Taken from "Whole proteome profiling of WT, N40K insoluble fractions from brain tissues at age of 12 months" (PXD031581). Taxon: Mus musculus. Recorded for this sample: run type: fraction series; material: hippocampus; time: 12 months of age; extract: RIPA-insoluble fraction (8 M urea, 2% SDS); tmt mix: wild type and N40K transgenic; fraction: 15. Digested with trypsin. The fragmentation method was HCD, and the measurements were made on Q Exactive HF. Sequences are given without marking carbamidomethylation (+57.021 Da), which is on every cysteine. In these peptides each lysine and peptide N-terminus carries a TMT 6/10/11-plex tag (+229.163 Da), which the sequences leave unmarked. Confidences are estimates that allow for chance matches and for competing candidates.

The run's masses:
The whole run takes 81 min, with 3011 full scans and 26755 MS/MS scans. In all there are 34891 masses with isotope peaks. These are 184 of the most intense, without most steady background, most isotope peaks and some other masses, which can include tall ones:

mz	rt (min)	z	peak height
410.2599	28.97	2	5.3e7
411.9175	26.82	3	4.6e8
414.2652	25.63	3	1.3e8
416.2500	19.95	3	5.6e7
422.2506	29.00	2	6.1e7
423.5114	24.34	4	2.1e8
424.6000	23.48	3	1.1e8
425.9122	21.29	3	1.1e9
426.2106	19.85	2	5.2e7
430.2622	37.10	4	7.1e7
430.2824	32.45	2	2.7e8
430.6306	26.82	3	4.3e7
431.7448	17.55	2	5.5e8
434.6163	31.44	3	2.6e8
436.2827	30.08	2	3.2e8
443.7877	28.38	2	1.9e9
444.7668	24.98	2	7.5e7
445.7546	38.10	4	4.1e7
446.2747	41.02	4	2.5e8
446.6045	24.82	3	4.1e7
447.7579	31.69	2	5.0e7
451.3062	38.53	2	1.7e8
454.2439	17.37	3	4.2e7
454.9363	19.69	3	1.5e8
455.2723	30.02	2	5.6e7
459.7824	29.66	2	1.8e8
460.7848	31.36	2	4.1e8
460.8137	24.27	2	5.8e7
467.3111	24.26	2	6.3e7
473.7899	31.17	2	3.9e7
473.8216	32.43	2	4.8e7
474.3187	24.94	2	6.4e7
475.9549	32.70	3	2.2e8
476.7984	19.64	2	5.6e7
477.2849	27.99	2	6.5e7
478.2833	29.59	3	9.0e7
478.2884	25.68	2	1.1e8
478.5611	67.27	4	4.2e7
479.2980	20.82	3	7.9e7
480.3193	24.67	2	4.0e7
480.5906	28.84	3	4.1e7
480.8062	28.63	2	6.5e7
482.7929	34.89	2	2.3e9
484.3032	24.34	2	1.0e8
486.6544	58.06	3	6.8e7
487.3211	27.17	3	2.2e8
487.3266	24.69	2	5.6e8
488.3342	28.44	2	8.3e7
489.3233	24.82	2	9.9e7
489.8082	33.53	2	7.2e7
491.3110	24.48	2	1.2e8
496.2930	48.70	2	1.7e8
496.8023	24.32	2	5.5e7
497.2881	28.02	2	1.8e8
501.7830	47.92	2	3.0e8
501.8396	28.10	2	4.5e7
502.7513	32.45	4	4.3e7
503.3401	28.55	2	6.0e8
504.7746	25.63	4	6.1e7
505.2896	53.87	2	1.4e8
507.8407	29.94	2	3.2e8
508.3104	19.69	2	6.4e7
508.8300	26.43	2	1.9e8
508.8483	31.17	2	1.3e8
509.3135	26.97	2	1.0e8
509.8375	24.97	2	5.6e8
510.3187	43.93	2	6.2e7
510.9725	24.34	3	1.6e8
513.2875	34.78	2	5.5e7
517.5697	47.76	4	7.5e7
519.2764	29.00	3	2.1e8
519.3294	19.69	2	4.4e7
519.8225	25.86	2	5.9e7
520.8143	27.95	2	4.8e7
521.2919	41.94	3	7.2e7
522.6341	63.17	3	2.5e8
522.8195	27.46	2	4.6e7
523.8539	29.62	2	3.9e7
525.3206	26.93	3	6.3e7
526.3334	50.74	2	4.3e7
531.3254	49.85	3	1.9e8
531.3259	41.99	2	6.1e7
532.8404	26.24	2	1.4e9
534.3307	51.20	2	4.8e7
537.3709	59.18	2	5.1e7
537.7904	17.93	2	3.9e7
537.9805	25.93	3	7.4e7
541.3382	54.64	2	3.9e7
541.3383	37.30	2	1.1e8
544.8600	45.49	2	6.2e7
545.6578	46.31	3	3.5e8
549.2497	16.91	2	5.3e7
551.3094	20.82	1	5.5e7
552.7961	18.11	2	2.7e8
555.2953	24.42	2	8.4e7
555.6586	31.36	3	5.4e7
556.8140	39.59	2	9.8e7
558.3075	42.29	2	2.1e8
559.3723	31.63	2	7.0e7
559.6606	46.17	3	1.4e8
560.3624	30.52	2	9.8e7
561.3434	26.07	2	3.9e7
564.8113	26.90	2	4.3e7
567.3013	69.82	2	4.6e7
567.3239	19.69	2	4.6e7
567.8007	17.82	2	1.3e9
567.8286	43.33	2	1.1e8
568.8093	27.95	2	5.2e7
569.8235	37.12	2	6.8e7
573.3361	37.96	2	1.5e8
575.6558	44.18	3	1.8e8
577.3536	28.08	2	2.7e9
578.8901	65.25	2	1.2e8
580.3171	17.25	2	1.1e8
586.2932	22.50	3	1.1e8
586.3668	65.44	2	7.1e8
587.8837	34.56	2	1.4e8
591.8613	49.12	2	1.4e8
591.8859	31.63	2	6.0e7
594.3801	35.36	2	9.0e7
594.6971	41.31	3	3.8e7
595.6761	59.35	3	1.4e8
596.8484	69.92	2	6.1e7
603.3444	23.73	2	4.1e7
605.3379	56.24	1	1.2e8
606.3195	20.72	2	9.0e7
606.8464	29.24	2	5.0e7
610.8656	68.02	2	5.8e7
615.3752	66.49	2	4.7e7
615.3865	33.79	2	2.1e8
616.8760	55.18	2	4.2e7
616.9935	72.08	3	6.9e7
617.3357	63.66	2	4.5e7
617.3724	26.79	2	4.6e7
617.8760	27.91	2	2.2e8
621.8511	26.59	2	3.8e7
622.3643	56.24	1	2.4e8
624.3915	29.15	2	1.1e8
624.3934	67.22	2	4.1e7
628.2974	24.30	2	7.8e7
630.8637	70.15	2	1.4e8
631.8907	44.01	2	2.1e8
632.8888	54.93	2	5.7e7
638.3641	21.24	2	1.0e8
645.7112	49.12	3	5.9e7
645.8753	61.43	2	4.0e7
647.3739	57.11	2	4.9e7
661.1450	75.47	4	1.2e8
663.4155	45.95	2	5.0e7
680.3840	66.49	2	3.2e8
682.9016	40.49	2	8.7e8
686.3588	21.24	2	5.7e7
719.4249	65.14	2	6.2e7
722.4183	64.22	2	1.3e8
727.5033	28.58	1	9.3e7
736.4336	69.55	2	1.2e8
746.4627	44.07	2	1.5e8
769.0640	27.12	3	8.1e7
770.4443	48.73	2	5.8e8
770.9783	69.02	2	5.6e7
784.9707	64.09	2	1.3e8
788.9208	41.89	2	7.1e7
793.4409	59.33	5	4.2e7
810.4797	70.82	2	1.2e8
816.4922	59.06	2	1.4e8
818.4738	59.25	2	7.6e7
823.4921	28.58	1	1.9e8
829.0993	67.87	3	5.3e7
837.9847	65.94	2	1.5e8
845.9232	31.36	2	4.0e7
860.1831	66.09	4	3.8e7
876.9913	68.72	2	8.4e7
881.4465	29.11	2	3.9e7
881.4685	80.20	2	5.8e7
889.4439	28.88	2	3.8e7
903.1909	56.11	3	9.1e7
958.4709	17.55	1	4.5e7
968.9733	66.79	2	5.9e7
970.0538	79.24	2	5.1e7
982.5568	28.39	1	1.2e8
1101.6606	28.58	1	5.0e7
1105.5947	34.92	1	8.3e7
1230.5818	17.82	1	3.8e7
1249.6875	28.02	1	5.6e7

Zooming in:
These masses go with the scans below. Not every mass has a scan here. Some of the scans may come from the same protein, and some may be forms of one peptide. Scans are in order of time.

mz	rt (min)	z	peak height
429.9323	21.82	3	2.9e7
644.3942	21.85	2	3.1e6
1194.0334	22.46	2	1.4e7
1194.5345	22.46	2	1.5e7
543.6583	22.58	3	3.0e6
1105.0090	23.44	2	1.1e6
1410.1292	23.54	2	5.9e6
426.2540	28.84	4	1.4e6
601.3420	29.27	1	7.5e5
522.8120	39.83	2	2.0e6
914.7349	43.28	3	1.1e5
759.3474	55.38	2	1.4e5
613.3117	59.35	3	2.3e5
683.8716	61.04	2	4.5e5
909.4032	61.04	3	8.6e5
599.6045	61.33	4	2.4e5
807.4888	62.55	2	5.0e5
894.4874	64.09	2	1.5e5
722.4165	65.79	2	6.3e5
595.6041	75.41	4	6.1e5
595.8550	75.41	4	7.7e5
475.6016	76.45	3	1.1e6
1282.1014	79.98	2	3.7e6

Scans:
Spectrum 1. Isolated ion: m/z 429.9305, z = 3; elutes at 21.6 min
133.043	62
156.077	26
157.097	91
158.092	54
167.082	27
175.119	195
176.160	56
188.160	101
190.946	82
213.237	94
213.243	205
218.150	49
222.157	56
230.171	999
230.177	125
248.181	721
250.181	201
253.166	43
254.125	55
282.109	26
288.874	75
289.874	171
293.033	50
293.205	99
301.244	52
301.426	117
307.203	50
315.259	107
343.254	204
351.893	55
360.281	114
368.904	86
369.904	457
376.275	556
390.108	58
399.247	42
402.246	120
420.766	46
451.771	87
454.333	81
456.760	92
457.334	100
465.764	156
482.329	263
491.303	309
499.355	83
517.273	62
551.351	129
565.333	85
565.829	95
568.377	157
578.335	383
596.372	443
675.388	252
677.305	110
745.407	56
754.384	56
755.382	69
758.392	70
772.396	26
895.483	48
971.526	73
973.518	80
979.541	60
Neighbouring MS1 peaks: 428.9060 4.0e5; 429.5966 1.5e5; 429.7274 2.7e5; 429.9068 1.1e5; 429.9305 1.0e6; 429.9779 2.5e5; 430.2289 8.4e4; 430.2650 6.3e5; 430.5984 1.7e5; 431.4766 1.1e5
Call: LRNPSDK
Reliability: confident, 99%
Runners-up: n/a
From: Glutamate receptor ionotropic, NMDA 1 (Grin1, P35438)
Peaks accounted for: 376.275 is y1 +K | 491.303 is y2 +D | 578.335 is y3 +S | 675.388 is y4 +P | 343.254 is b1 +L | 499.355 is b2 +R | 250.181 is b2++ | 307.203 is b3++ +N | 399.247 is b5++ +PS | 456.760 is b6++ +D | 482.329 is b2-NH3 | 596.372 is b3-NH3 | 895.483 is b6-NH3 | 315.259 is a1 | 230.171 is cleaved tag

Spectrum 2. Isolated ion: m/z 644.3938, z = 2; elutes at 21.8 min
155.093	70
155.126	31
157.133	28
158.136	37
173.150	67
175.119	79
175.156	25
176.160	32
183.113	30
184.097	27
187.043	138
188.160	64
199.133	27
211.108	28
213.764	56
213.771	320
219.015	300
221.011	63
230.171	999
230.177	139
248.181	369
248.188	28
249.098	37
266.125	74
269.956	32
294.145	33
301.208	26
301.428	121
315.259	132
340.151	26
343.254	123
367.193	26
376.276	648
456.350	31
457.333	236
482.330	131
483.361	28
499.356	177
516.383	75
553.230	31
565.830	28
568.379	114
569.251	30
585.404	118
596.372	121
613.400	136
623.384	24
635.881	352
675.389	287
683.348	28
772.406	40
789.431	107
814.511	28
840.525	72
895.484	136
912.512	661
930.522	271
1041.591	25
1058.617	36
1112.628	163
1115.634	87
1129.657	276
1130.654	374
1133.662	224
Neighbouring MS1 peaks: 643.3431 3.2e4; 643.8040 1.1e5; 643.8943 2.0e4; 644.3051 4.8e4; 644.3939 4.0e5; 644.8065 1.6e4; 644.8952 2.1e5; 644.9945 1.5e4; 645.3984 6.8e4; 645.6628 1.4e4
Same neutral mass as scan 1, at another charge and at about the same time. Recurring here: that scan's b1, b2, y1 and y4.
Call: LRNPSDK
Reliability: fairly confident, 85%
Runners-up: n/a
From: Glutamate receptor ionotropic, NMDA 1 (Grin1, P35438)
Peaks accounted for: 376.276 is y1 +K | 675.389 is y4 +PSD | 789.431 is y5 +N | 343.254 is b1 +L | 499.356 is b2 +R | 613.400 is b3 +N | 912.512 is b6 +PSD | 772.406 is y5-NH3 | 482.330 is b2-NH3 | 596.372 is b3-NH3 | 895.484 is b6-NH3 | 315.259 is a1 | 585.404 is a3 | 635.881 is precursor-NH3++ | 230.171 is cleaved tag

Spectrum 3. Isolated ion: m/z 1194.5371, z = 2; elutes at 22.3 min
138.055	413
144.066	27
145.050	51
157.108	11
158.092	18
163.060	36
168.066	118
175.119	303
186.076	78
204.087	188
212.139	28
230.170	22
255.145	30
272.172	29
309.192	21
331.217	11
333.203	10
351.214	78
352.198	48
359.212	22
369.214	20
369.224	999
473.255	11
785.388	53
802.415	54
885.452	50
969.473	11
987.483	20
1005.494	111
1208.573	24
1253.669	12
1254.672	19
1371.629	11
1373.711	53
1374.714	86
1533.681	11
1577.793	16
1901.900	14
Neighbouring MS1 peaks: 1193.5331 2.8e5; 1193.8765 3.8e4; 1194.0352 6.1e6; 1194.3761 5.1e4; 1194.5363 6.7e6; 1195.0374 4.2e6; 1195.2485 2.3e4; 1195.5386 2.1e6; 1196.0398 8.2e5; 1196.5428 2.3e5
Call: no peptide assigned

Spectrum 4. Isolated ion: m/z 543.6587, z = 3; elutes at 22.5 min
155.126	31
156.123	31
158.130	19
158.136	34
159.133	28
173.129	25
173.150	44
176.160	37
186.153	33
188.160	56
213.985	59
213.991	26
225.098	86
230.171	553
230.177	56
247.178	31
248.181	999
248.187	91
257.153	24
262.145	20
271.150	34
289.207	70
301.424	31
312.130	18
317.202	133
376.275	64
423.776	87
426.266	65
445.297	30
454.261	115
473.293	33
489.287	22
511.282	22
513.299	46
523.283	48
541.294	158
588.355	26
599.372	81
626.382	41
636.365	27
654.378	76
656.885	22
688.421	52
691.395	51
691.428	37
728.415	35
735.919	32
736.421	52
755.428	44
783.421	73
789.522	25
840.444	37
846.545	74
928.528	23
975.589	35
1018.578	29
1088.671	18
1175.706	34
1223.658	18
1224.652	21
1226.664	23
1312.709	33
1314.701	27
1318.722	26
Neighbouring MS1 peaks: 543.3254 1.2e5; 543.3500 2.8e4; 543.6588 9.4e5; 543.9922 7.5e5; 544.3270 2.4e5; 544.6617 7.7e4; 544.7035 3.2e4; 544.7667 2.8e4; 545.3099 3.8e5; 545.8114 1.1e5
Call: SSHLEKGTRR
Reliability: leaning, 65%
Runners-up: SHSLEKGTRR [doubtful, 10%]
Fragments explained for the first candidate: 489.287 is y4 | 846.545 is y5 +K | 423.776 is y5++ | 975.589 is y6 +E | 1088.671 is y7 +L | 656.885 is y9++ +SH | 317.202 is b1 +S | 541.294 is b3 +SH | 271.150 is b3++ | 654.378 is b4 +L | 783.421 is b5 +E | 523.283 is b3-H2O | 262.145 is b3-H2O++ | 636.365 is b4-H2O | 289.207 is a1 | 513.299 is a3 | 626.382 is a4 | 755.428 is a5 | 230.171 is cleaved tag

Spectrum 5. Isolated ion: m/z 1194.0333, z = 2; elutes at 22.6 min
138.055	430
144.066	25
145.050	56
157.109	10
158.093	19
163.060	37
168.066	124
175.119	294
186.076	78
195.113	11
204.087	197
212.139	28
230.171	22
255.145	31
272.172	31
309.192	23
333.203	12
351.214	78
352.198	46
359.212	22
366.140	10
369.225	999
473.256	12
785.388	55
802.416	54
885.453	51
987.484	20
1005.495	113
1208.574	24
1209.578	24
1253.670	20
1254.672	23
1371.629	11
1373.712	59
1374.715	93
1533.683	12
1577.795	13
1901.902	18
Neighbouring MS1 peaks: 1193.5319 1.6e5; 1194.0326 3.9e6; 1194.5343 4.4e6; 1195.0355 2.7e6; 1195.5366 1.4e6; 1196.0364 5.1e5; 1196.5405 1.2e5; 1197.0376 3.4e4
Call: no reliable match

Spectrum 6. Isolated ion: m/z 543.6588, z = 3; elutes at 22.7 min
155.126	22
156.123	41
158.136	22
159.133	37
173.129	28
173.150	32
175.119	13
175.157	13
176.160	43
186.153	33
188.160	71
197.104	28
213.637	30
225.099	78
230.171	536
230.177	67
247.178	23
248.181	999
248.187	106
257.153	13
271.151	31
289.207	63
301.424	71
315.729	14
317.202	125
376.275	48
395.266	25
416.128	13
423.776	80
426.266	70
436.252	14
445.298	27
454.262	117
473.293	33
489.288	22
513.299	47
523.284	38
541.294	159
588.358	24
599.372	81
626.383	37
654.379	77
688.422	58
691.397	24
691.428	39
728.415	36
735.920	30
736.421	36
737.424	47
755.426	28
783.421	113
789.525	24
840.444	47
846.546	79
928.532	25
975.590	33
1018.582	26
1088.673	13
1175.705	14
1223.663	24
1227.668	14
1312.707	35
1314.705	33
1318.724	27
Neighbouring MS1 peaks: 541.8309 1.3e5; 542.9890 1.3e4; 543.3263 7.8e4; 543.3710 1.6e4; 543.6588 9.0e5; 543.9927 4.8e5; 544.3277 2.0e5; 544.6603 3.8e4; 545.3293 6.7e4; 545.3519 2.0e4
Call: SSHLEKGTRR
Reliability: tentative, 45%
Runners-up: SHSLEKGTRR [doubtful, 30%]
Fragments explained for the first candidate: 175.119 is y1 +R | 489.288 is y4 +GTR | 846.546 is y5 +K | 423.776 is y5++ | 975.590 is y6 +E | 1088.673 is y7 +L | 317.202 is b1 +S | 541.294 is b3 +SH | 271.151 is b3++ | 654.379 is b4 +L | 783.421 is b5 +E | 523.284 is b3-H2O | 289.207 is a1 | 513.299 is a3 | 626.383 is a4 | 755.426 is a5 | 230.171 is cleaved tag

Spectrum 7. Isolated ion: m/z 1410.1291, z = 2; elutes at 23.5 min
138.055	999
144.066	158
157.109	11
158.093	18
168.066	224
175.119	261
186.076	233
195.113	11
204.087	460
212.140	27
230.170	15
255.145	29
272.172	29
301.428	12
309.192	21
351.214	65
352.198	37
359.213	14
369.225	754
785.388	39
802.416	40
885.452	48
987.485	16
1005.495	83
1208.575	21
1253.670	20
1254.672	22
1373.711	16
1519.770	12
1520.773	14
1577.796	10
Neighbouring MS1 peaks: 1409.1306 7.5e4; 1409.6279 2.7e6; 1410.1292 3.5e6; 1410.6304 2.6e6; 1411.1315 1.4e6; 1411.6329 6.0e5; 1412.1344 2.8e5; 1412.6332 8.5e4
Call: EN[+1647.6132]ITDPPR picked at isotope +1
Reliability: fairly confident, 90%
Runners-up: n/a
From: Glutamate receptor ionotropic, NMDA 1 (Grin1, P35438)
Peaks accounted for: 175.119 is y1 +R | 272.172 is y2 +P | 369.225 is y3 +P | 359.213 is b1 +E | 802.416 is b5 | 157.109 is y1-H2O | 158.093 is y1-NH3 | 255.145 is y2-NH3 | 351.214 is y3-H2O | 352.198 is y3-NH3 | 785.388 is b5-NH3 | 138.055 is oxonium HexNAc fragment | 144.066 is oxonium HexNAc fragment | 168.066 is oxonium HexNAc-2H2O | 186.076 is oxonium HexNAc-H2O | 204.087 is oxonium HexNAc | 1373.711 is Y1 | 1519.770 is Y1+Fuc | 195.113 is internal PP | 230.170 is cleaved tag | 1520.773 is Y1+Fuc isotope

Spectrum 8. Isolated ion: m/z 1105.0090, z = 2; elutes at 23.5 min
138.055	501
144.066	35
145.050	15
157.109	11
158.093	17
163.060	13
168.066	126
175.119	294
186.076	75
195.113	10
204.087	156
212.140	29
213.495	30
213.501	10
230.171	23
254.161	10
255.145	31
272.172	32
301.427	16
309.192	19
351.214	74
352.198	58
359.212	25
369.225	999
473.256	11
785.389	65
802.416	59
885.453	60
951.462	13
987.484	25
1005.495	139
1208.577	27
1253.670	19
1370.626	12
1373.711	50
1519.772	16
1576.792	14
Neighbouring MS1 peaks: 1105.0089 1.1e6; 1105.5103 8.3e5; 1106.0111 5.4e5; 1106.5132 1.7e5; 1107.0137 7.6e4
Call: EN[+1038.3751]ITDPPR
Reliability: fairly confident, 90%
Runners-up: n/a
From: Glutamate receptor ionotropic, NMDA 1 (Grin1, P35438)
Peaks accounted for: 175.119 is y1 +R | 272.172 is y2 +P | 369.225 is y3 +P | 359.212 is b1 +E | 473.256 is b2 +N | 802.416 is b5 +ITD | 157.109 is y1-H2O | 158.093 is y1-NH3 | 254.161 is y2-H2O | 255.145 is y2-NH3 | 351.214 is y3-H2O | 352.198 is y3-NH3 | 785.389 is b5-NH3 | 138.055 is oxonium HexNAc fragment | 144.066 is oxonium HexNAc fragment | 168.066 is oxonium HexNAc-2H2O | 186.076 is oxonium HexNAc-H2O | 204.087 is oxonium HexNAc | 1373.711 is Y1 | 1519.772 is Y1+Fuc | 1576.792 is Y2 | 195.113 is internal PP | 230.171 is cleaved tag

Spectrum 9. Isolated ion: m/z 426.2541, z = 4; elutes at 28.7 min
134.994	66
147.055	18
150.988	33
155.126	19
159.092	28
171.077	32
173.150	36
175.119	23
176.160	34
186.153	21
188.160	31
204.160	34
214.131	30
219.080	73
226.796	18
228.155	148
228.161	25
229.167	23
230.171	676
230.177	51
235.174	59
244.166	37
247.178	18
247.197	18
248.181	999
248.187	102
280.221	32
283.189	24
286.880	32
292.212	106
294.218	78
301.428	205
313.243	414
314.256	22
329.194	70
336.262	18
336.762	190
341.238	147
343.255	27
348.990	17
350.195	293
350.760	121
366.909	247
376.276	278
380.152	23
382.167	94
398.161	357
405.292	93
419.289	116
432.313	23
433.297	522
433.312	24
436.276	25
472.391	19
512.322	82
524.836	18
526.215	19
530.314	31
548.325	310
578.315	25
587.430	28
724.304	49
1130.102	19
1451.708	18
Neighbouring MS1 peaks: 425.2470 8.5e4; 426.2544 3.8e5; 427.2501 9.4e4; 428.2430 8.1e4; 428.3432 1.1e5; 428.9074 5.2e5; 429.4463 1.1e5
Call: KIHADMDGK
Reliability: confident, 99%
Runners-up: n/a
From: PH and SEC7 domain-containing protein 3 (Psd3, Q2PFD7)
Peaks accounted for: 376.276 is y1 +K | 433.297 is y2 +G | 548.325 is y3 +D | 587.430 is b1 +K | 294.218 is b1++ | 350.760 is b2++ +I | 419.289 is b3++ +H | 512.322 is b5++ +AD | 530.314 is y3-H2O | 230.171 is cleaved tag

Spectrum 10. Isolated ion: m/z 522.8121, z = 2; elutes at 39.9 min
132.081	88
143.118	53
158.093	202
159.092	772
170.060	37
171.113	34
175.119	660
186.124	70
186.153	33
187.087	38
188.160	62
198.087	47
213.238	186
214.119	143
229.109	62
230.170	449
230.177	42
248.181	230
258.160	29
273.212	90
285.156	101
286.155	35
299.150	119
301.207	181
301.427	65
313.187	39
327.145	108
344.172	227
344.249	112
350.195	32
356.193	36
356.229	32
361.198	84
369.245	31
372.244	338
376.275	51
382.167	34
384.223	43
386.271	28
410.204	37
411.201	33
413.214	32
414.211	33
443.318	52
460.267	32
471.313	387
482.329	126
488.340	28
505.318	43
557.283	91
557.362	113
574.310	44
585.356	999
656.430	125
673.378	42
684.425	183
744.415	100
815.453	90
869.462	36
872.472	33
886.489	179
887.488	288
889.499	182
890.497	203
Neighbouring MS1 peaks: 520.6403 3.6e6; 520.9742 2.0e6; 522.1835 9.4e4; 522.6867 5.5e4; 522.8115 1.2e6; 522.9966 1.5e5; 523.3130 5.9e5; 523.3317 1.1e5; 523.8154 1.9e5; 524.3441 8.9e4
Call: AAVNVWR
Reliability: confident, 99%
Runners-up: n/a
From: Glutamate receptor ionotropic, NMDA 1 (Grin1, P35438)
Peaks accounted for: 175.119 is y1 +R | 361.198 is y2 +W | 460.267 is y3 +V | 574.310 is y4 +N | 673.378 is y5 +V | 744.415 is y6 +A | 301.207 is b1 +A | 372.244 is b2 +A | 471.313 is b3 +V | 585.356 is b4 +N | 684.425 is b5 +V | 158.093 is y1-NH3 | 344.172 is y2-NH3 | 557.283 is y4-NH3 | 273.212 is a1 | 344.249 is a2 | 443.318 is a3 | 557.362 is a4 | 656.430 is a5 | 143.118 is internal AV-CO | 171.113 is internal AV | 186.124 is internal VN-CO | 214.119 is internal VN | 258.160 is internal VW-CO | 285.156 is internal AVN | 286.155 is internal VW | 313.187 is internal VNV | 384.223 is internal AVNV | 159.092 is immonium W | 230.170 is cleaved tag

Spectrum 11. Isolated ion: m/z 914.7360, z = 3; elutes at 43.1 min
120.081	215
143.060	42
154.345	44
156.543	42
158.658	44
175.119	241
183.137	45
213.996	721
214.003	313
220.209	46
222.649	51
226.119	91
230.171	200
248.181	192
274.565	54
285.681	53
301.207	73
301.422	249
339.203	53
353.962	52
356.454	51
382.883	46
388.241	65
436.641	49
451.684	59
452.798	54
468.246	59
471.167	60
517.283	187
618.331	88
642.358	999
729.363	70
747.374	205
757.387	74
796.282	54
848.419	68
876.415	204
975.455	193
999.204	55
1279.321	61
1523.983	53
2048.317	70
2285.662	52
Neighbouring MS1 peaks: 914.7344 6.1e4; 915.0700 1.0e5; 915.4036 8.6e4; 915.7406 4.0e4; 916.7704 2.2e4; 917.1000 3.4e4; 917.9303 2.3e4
Call: ASETEENGSDSFM[+15.9949]HSMDPQLER
Reliability: fairly confident, 90%
Runners-up: n/a
From: Dynamin-1 (Dnm1, P39053)
Peaks accounted for: 175.119 is y1 +R | 642.358 is y5 | 757.387 is y6 +D | 975.455 is y8 +SM | 301.207 is b1 +A | 388.241 is b2 +S | 517.283 is b3 +E | 618.331 is b4 +T | 747.374 is b5 +E | 876.415 is b6 +E | 729.363 is b5-H2O | 848.419 is a6 | 226.119 is internal PQ | 339.203 is internal PQL | 468.246 is internal PQLE | 471.167 is internal HSMD | 120.081 is immonium F | 230.171 is cleaved tag

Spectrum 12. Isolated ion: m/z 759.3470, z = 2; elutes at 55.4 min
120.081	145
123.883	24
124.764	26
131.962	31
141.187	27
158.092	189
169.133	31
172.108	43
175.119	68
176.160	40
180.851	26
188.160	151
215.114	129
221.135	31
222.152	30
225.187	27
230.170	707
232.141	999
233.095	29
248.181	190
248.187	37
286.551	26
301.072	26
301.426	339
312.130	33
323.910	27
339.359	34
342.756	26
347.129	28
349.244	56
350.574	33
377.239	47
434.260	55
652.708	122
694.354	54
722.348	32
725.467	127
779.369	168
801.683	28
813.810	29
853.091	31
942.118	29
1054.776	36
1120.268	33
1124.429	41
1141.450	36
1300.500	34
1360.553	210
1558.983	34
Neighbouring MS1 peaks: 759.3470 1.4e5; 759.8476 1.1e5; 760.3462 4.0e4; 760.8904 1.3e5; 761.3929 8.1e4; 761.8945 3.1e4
Call: FGAGCGMGFGDGR
Reliability: confident, 99%
Runners-up: n/a
Peaks accounted for: 175.119 is y1 +R | 232.141 is y2 +G | 1141.450 is y12 | 377.239 is b1 +F | 434.260 is b2 +G | 722.348 is b5 +AGC | 779.369 is b6 +G | 158.092 is y1-NH3 | 215.114 is y2-NH3 | 1124.429 is y12-NH3 | 349.244 is a1 | 694.354 is a5 | 120.081 is immonium F | 230.170 is cleaved tag

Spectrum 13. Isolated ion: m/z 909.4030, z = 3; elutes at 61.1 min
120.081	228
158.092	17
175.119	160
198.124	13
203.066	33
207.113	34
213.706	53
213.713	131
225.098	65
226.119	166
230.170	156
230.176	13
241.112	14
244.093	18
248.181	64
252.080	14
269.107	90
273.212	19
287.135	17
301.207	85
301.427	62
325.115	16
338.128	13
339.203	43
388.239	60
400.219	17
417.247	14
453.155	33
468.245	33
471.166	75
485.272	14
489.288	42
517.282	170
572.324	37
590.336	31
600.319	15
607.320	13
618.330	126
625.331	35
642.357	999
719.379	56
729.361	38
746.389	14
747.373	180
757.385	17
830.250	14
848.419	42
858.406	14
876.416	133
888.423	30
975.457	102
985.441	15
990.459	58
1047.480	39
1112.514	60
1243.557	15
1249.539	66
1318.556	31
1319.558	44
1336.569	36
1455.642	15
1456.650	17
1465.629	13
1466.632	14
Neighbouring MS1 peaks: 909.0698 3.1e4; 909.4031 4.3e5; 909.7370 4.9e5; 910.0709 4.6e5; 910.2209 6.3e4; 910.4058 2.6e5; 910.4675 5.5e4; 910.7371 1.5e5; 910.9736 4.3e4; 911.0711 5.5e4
Relative to scan 11, this peptide measures about 16.00 Da lighter. The peaks in common include that scan's b3, b4, b5, b6, y1, y5, y6 and y8.
Call: ASETEENGSDSFMHSMDPQLER
Reliability: confident, 99%
Runners-up: n/a
From: Dynamin-1 (Dnm1, P39053)
Peaks accounted for: 175.119 is y1 +R | 417.247 is y3 +LE | 642.357 is y5 +PQ | 757.385 is y6 +D | 888.423 is y7 +M | 975.457 is y8 +S | 1112.514 is y9 +H | 1243.557 is y10 +M | 301.207 is b1 +A | 388.239 is b2 +S | 517.282 is b3 +E | 618.330 is b4 +T | 747.373 is b5 +E | 876.416 is b6 +E | 990.459 is b7 +N | 1047.480 is b8 +G | 1249.539 is b10 +SD | 1336.569 is b11 +S | 158.092 is y1-NH3 | 287.135 is y2-NH3 | 400.219 is y3-NH3 | 625.331 is y5-NH3 | 600.319 is b4-H2O | 729.361 is b5-H2O | 858.406 is b6-H2O | 1318.556 is b11-H2O | 1465.629 is b12-H2O | 273.212 is a1 | 489.288 is a3 | 590.336 is a4 | 719.379 is a5 | 848.419 is a6 | 198.124 is internal PQ-CO | 203.066 is internal SD | 225.098 is internal HS | 226.119 is internal PQ | 241.112 is internal MH-CO | 244.093 is internal EN | 269.107 is internal MH | 339.203 is internal PQL | 468.245 is internal PQLE | 471.166 is internal HSMD | 120.081 is immonium F | 230.170 is cleaved tag | 1319.558 is b11-H2O isotope | 1466.632 is b12-H2O isotope

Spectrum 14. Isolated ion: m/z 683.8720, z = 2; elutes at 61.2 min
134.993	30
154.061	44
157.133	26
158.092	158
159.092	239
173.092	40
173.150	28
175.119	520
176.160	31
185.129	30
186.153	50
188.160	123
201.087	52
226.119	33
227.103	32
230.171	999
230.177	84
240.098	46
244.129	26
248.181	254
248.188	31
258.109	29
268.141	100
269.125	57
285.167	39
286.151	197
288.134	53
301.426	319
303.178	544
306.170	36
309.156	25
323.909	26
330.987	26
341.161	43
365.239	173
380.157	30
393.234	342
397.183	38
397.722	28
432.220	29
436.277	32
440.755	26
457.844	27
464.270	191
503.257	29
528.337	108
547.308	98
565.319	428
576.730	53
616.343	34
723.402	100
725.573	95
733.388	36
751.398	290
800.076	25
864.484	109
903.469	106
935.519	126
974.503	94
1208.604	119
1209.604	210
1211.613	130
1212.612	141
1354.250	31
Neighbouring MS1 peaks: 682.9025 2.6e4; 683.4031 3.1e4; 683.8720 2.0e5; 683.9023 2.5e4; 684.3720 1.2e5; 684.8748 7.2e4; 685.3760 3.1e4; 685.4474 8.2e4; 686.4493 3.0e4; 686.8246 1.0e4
Call: YATWLAEQR
Reliability: confident, 99%
Runners-up: n/a
From: RanBP-type and C3HC4-type zinc finger-containing protein 1 (Rbck1, Q9WUB0)
Peaks accounted for: 175.119 is y1 +R | 303.178 is y2 +Q | 432.220 is y3 +E | 503.257 is y4 +A | 616.343 is y5 +L | 903.469 is y7 +TW | 974.503 is y8 +A | 393.234 is b1 +Y | 464.270 is b2 +A | 565.319 is b3 +T | 751.398 is b4 +W | 864.484 is b5 +L | 935.519 is b6 +A | 158.092 is y1-NH3 | 285.167 is y2-H2O | 286.151 is y2-NH3 | 547.308 is b3-H2O | 733.388 is b4-H2O | 365.239 is a1 | 436.277 is a2 | 723.402 is a4 | 157.133 is internal LA-CO | 173.092 is internal AT | 185.129 is internal LA | 201.087 is internal AE | 240.098 is internal EQ-H2O | 258.109 is internal EQ | 288.134 is internal TW | 159.092 is immonium W | 230.171 is cleaved tag

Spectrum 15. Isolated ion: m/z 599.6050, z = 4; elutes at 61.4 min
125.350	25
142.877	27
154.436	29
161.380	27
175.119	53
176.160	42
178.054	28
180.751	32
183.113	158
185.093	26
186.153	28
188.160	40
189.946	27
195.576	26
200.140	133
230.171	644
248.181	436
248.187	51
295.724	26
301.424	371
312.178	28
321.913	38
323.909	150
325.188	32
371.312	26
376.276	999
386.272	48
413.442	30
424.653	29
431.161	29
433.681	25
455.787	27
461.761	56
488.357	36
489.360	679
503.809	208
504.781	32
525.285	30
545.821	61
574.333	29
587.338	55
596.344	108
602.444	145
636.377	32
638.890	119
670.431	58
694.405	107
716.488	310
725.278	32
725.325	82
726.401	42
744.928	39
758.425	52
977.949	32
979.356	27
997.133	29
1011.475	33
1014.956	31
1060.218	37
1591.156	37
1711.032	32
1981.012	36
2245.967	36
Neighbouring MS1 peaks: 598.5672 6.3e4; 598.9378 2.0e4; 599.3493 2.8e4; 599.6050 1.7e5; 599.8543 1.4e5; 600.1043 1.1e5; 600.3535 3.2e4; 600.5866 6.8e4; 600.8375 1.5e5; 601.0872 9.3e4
Call: RRQPPPETIM[+15.9949]EVNLLK
Reliability: confident, 99%
Runners-up: n/a
From: Disks large homolog 3 (Dlg3, P70175)
Peaks accounted for: 376.276 is y1 +K | 489.360 is y2 +L | 602.444 is y3 +L | 716.488 is y4 +N | 386.272 is b1 +R | 670.431 is b3 +RQ | 545.821 is b7++ | 596.344 is b8++ +T | 726.401 is b10++ +IM[+15.9949] | 587.338 is b8-H2O++ | 230.171 is cleaved tag

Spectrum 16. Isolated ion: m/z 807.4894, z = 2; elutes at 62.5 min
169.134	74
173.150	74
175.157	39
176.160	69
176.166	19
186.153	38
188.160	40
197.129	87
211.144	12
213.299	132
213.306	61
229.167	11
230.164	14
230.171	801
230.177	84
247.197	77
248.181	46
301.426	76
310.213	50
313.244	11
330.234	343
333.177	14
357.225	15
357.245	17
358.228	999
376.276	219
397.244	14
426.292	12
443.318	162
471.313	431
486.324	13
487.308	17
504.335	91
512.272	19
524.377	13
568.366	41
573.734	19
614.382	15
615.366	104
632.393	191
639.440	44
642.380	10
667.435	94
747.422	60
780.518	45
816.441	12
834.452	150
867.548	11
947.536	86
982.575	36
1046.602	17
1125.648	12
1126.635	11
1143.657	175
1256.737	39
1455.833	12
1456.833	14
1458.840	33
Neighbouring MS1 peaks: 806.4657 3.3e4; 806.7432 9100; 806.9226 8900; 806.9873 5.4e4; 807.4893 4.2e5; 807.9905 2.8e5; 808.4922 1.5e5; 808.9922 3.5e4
Call: QLPVLSDQQK
Reliability: confident, 99%
Runners-up: n/a
From: Exportin-T (Xpot, Q9CRT8)
Peaks accounted for: 376.276 is y1 +K | 504.335 is y2 +Q | 632.393 is y3 +Q | 747.422 is y4 +D | 834.452 is y5 +S | 947.536 is y6 +L | 1046.602 is y7 +V | 1143.657 is y8 +P | 1256.737 is y9 +L | 358.228 is b1 +Q | 471.313 is b2 +L | 568.366 is b3 +P | 667.435 is b4 +V | 780.518 is b5 +L | 867.548 is b6 +S | 982.575 is b7 +D | 486.324 is y2-H2O | 487.308 is y2-NH3 | 614.382 is y3-H2O | 615.366 is y3-NH3 | 816.441 is y5-H2O | 1125.648 is y8-H2O | 1126.635 is y8-NH3 | 330.234 is a1 | 443.318 is a2 | 639.440 is a4 | 169.134 is internal PV-CO | 197.129 is internal PV | 211.144 is internal LP | 310.213 is internal LPV | 397.244 is internal PVLS | 512.272 is internal PVLSD | 230.171 is cleaved tag

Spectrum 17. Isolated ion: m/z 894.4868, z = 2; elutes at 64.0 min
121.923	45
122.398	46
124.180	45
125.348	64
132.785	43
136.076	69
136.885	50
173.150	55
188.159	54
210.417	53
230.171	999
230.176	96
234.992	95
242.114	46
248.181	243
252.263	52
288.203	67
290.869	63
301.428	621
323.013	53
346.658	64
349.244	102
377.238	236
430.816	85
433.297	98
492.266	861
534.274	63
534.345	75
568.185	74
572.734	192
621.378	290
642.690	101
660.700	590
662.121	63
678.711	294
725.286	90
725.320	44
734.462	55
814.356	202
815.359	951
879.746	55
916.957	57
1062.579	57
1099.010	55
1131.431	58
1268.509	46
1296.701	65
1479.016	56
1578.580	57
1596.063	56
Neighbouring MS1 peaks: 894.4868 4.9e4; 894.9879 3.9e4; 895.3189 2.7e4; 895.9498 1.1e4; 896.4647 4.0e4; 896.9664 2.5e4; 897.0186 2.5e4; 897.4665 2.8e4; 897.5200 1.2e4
Call: FDPGSTGYISTGK
Reliability: confident, 99%
Runners-up: n/a
From: Rhomboid-related protein 3 (Rhbdl3, P58873)
Peaks accounted for: 433.297 is y2 +GK | 534.345 is y3 +T | 621.378 is y4 +S | 734.462 is y5 +I | 1296.701 is y11 | 377.238 is b1 +F | 492.266 is b2 +D | 349.244 is a1 | 242.114 is internal PGS | 136.076 is immonium Y | 230.171 is cleaved tag

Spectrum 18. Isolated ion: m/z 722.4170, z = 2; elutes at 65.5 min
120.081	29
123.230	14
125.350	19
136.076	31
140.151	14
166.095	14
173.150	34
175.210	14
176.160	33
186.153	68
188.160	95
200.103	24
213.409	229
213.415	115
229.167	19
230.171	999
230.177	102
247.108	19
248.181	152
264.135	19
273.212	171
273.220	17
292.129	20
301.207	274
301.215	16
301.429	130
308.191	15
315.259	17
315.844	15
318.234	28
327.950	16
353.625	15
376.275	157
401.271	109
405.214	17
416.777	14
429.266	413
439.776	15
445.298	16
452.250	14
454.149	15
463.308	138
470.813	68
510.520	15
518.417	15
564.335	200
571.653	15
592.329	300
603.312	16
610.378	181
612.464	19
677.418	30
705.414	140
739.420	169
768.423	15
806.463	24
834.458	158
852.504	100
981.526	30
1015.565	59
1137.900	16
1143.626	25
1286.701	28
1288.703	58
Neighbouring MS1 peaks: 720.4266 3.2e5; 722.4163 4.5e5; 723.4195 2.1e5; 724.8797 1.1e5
Call: AQYIEFSK
Reliability: confident, 99%
Runners-up: n/a
From: Glutamate receptor ionotropic, NMDA 1 (Grin1, P35438)
Peaks accounted for: 376.275 is y1 +K | 463.308 is y2 +S | 610.378 is y3 +F | 739.420 is y4 +E | 852.504 is y5 +I | 1015.565 is y6 +Y | 1143.626 is y7 +Q | 301.207 is b1 +A | 429.266 is b2 +Q | 592.329 is b3 +Y | 705.414 is b4 +I | 834.458 is b5 +E | 981.526 is b6 +F | 445.298 is y2-H2O | 273.212 is a1 | 401.271 is a2 | 564.335 is a3 | 677.418 is a4 | 806.463 is a5 | 264.135 is internal QY-CO | 292.129 is internal QY | 405.214 is internal QYI | 120.081 is immonium F | 136.076 is immonium Y | 230.171 is cleaved tag

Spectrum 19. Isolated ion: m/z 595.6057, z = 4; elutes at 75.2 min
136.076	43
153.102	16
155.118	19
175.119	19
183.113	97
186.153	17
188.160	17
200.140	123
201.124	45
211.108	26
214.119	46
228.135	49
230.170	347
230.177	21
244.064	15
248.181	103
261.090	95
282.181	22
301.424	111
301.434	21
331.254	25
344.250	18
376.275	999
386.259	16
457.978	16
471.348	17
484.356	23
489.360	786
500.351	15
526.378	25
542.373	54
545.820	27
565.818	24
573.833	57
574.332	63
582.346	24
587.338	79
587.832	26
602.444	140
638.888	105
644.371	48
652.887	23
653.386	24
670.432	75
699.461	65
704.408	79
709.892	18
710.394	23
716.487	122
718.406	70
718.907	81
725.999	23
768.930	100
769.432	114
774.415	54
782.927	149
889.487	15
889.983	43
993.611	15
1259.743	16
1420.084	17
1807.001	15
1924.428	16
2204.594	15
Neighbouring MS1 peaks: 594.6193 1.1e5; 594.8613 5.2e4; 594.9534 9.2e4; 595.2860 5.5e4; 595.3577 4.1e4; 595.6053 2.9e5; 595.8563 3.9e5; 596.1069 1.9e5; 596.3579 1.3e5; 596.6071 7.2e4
Relative to scan 15, the neutral mass is about 16.00 Da lighter. Shared peaks include scan 15's b3, b7++, y1, y2, y3 and y4. Shifted by that mass, divided by the ion's charge: that scan's b10++ to 718.406.
Call: RRQPPPETIMEVNLLK
Reliability: confident, 99%
Runners-up: n/a
From: Disks large homolog 3 (Dlg3, P70175)
Peaks accounted for: 376.275 is y1 +K | 489.360 is y2 +L | 602.444 is y3 +L | 716.487 is y4 +N | 542.373 is b2 +RR | 670.432 is b3 +Q | 545.820 is b7++ | 652.887 is b9++ +TI | 718.406 is b10++ +M | 782.927 is b11++ +E | 889.487 is b13++ +VN | 471.348 is y2-H2O | 699.461 is y4-NH3 | 587.338 is b8-H2O++ | 587.832 is b8-NH3++ | 644.371 is b9-NH3++ | 709.892 is b10-NH3++ | 774.415 is b11-NH3++ | 200.140 is internal NL-CO | 214.119 is internal VN | 228.135 is internal NL | 261.090 is internal ME | 230.170 is cleaved tag | 653.386 is b9++ isotope | 710.394 is b10-NH3++ isotope | 718.907 is b10++ isotope

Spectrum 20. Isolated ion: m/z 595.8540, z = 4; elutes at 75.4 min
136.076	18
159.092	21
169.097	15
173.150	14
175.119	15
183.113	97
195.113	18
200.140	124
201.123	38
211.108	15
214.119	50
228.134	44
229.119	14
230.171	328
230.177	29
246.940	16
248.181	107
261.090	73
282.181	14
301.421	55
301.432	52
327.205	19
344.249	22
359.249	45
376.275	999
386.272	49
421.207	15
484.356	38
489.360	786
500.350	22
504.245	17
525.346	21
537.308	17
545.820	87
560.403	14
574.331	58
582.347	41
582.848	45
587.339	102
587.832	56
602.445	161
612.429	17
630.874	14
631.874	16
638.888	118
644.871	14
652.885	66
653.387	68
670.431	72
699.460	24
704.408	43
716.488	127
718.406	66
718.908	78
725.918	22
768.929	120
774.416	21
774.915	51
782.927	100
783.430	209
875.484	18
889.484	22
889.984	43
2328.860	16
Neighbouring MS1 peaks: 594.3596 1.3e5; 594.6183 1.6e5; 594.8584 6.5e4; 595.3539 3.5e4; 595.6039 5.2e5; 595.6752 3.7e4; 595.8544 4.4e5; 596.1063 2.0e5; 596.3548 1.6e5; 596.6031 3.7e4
Call: RRQPPPETIMEVNLLK picked at isotope +1
Reliability: confident, 98%
Runners-up: n/a
From: Disks large homolog 3 (Dlg3, P70175)
Peaks accounted for: 376.275 is y1 +K | 489.360 is y2 +L | 602.445 is y3 +L | 716.488 is y4 +N | 386.272 is b1 +R | 670.431 is b3 +RQ | 545.820 is b7++ | 652.885 is b9++ +TI | 718.406 is b10++ +M | 782.927 is b11++ +E | 889.484 is b13++ +VN | 359.249 is y1-NH3 | 699.460 is y4-NH3 | 525.346 is b2-NH3 | 327.205 is b3-NH3++ | 537.308 is b7-NH3++ | 587.339 is b8-H2O++ | 587.832 is b8-NH3++ | 774.416 is b11-NH3++ | 195.113 is internal PP | 200.140 is internal NL-CO | 201.123 is internal EV-CO | 211.108 is internal EV-H2O | 214.119 is internal VN | 228.134 is internal NL | 229.119 is internal EV | 261.090 is internal ME | 421.207 is internal PPPE | 230.171 is cleaved tag | 653.387 is b9++ isotope | 718.908 is b10++ isotope | 774.915 is b11-NH3++ isotope | 783.430 is b11++ isotope | 889.984 is b13++ isotope

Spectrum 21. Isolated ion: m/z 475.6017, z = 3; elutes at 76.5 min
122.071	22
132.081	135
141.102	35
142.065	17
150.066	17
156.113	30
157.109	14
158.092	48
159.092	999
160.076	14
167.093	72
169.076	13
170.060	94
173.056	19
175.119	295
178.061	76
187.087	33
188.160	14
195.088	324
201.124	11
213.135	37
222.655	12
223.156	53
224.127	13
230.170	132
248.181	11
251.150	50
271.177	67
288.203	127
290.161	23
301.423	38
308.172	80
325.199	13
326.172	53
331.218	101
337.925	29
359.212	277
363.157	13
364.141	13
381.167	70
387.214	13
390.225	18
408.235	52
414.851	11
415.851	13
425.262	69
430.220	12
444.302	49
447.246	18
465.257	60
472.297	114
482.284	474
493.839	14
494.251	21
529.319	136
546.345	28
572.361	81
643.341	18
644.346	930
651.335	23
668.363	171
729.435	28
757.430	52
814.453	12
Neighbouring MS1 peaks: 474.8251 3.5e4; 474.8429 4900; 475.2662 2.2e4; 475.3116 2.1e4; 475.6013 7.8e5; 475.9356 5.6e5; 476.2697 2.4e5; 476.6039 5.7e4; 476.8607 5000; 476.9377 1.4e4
Call: EIGDLWGHLR
Reliability: confident, 99%
Runners-up: n/a
From: Huntingtin-interacting protein 1-related protein (Hip1r, Q9JKY5)
Peaks accounted for: 175.119 is y1 +R | 288.203 is y2 +L | 425.262 is y3 +H | 213.135 is y3++ | 482.284 is y4 +G | 668.363 is y5 +W | 359.212 is b1 +E | 472.297 is b2 +I | 529.319 is b3 +G | 644.346 is b4 +D | 757.430 is b5 +L | 157.109 is y1-H2O | 158.092 is y1-NH3 | 271.177 is y2-NH3 | 408.235 is y3-NH3 | 465.257 is y4-NH3 | 651.335 is y5-NH3 | 326.172 is y5-NH3++ | 331.218 is a1 | 444.302 is a2 | 729.435 is a5 | 167.093 is internal GH-CO | 173.056 is internal GD | 195.088 is internal GH | 223.156 is internal HL-CO | 251.150 is internal HL | 308.172 is internal GHL | 381.167 is internal WGH | 494.251 is internal LWGH | 159.092 is immonium W | 230.170 is cleaved tag

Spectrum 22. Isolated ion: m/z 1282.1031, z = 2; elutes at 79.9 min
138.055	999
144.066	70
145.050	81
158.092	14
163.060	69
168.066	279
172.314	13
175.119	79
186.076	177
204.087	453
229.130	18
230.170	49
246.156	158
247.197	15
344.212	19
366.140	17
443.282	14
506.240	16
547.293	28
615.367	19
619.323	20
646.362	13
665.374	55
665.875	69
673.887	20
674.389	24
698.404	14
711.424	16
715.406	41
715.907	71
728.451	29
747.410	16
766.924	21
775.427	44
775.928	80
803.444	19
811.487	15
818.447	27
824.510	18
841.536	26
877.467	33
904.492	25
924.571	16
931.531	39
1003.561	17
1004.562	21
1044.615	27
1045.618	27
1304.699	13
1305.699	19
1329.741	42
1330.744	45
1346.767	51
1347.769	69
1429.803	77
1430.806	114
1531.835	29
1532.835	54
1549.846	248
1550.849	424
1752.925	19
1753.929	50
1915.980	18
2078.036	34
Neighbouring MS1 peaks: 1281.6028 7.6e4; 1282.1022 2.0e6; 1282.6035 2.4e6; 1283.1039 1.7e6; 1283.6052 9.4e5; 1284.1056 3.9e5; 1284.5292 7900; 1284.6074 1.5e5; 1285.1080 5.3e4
Call: N[+1216.4229]VTALLMEAR
Reliability: fairly confident, 90%
Runners-up: n/a
From: Glutamate receptor ionotropic, NMDA 1 (Grin1, P35438)
Peaks accounted for: 175.119 is y1 +R | 246.156 is y2 +A | 506.240 is y4 +ME | 619.323 is y5 +L | 803.444 is y7 +AL | 904.492 is y8 +T | 1003.561 is y9 +V | 344.212 is b1 +N | 443.282 is b2 +V | 615.367 is b4 +TA | 728.451 is b5 +L | 841.536 is b6 +L | 158.092 is y1-NH3 | 229.130 is y2-NH3 | 711.424 is b5-NH3 | 824.510 is b6-NH3 | 138.055 is oxonium HexNAc fragment | 144.066 is oxonium HexNAc fragment | 168.066 is oxonium HexNAc-2H2O | 186.076 is oxonium HexNAc-H2O | 204.087 is oxonium HexNAc | 366.140 is oxonium HexHexNAc | 673.887 is Y0++ | 775.427 is Y1++ | 1346.767 is Y0 | 1549.846 is Y1 | 1752.925 is Y2 | 230.170 is cleaved tag | 674.389 is Y0++ isotope | 775.928 is Y1++ isotope | 1004.562 is y9 isotope | 1347.769 is Y0 isotope | 1550.849 is Y1 isotope

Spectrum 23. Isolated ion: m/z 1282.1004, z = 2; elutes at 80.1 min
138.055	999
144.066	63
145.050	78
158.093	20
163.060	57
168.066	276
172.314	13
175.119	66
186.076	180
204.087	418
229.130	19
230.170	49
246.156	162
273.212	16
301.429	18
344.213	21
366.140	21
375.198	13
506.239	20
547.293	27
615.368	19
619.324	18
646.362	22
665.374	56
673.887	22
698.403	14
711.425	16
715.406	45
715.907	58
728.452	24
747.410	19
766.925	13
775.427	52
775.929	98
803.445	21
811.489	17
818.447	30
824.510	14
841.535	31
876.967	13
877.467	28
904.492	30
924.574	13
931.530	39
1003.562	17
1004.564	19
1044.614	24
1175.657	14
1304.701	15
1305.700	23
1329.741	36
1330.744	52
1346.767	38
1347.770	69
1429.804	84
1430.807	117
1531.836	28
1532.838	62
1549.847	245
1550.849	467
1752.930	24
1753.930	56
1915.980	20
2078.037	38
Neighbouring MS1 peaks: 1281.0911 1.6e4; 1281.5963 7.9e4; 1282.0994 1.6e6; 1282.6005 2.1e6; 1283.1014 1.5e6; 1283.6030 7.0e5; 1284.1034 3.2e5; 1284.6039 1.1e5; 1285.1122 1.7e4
Call: N[+1216.4229]VTALLMEAR
Reliability: fairly confident, 90%
Runners-up: n/a
From: Glutamate receptor ionotropic, NMDA 1 (Grin1, P35438)
Peaks accounted for: 175.119 is y1 +R | 246.156 is y2 +A | 375.198 is y3 +E | 506.239 is y4 +M | 619.324 is y5 +L | 803.445 is y7 +AL | 904.492 is y8 +T | 1003.562 is y9 +V | 344.213 is b1 +N | 615.368 is b4 +VTA | 728.452 is b5 +L | 841.535 is b6 +L | 158.093 is y1-NH3 | 229.130 is y2-NH3 | 711.425 is b5-NH3 | 824.510 is b6-NH3 | 138.055 is oxonium HexNAc fragment | 144.066 is oxonium HexNAc fragment | 168.066 is oxonium HexNAc-2H2O | 186.076 is oxonium HexNAc-H2O | 204.087 is oxonium HexNAc | 366.140 is oxonium HexHexNAc | 673.887 is Y0++ | 775.427 is Y1++ | 876.967 is Y2++ | 1346.767 is Y0 | 1549.847 is Y1 | 1752.930 is Y2 | 230.170 is cleaved tag | 877.467 is Y2++ isotope | 1004.564 is y9 isotope

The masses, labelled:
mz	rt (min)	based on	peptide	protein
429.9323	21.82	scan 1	LRNPSDK	Grin1
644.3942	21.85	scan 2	LRNPSDK	Grin1
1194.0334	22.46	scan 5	not assigned	-
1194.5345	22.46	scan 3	not assigned	-
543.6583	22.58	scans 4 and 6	SSHLEKGTRR (uncertain)	-
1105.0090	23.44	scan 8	EN[+1038.3751]ITDPPR	Grin1
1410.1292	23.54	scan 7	EN[+1647.6132]ITDPPR picked at isotope +1	Grin1
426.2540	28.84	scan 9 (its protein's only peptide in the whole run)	KIHADMDGK	Psd3 (rests on one peptide)
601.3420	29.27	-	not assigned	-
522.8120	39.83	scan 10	AAVNVWR	Grin1
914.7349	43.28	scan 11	ASETEENGSDSFM[+15.9949]HSMDPQLER	Dnm1
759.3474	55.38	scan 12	FGAGCGMGFGDGR	-
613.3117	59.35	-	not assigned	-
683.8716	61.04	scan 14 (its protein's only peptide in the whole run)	YATWLAEQR	Rbck1 (rests on one peptide)
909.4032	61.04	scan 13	ASETEENGSDSFMHSMDPQLER	Dnm1
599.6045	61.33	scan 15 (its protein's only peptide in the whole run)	RRQPPPETIM[+15.9949]EVNLLK	Dlg3 (rests on one peptide)
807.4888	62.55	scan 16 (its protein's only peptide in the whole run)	QLPVLSDQQK	Xpot (rests on one peptide)
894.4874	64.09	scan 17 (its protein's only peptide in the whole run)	FDPGSTGYISTGK	Rhbdl3 (rests on one peptide)
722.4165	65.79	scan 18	AQYIEFSK	Grin1
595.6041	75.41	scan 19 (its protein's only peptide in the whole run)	RRQPPPETIMEVNLLK	Dlg3 (rests on one peptide)
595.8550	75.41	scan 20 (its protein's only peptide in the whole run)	RRQPPPETIMEVNLLK picked at isotope +1	Dlg3 (rests on one peptide)
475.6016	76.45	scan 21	EIGDLWGHLR	Hip1r
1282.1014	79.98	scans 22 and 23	N[+1216.4229]VTALLMEAR	Grin1

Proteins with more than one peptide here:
- Scans 1, 2, 7, 8, 10, 18, 22 and 23: 5 peptides of Glutamate receptor ionotropic, NMDA 1 (Grin1, P35438). These scans cover residues 203-212, 299-306, 524-531, 672-678 and 853-859 of its 938 residues.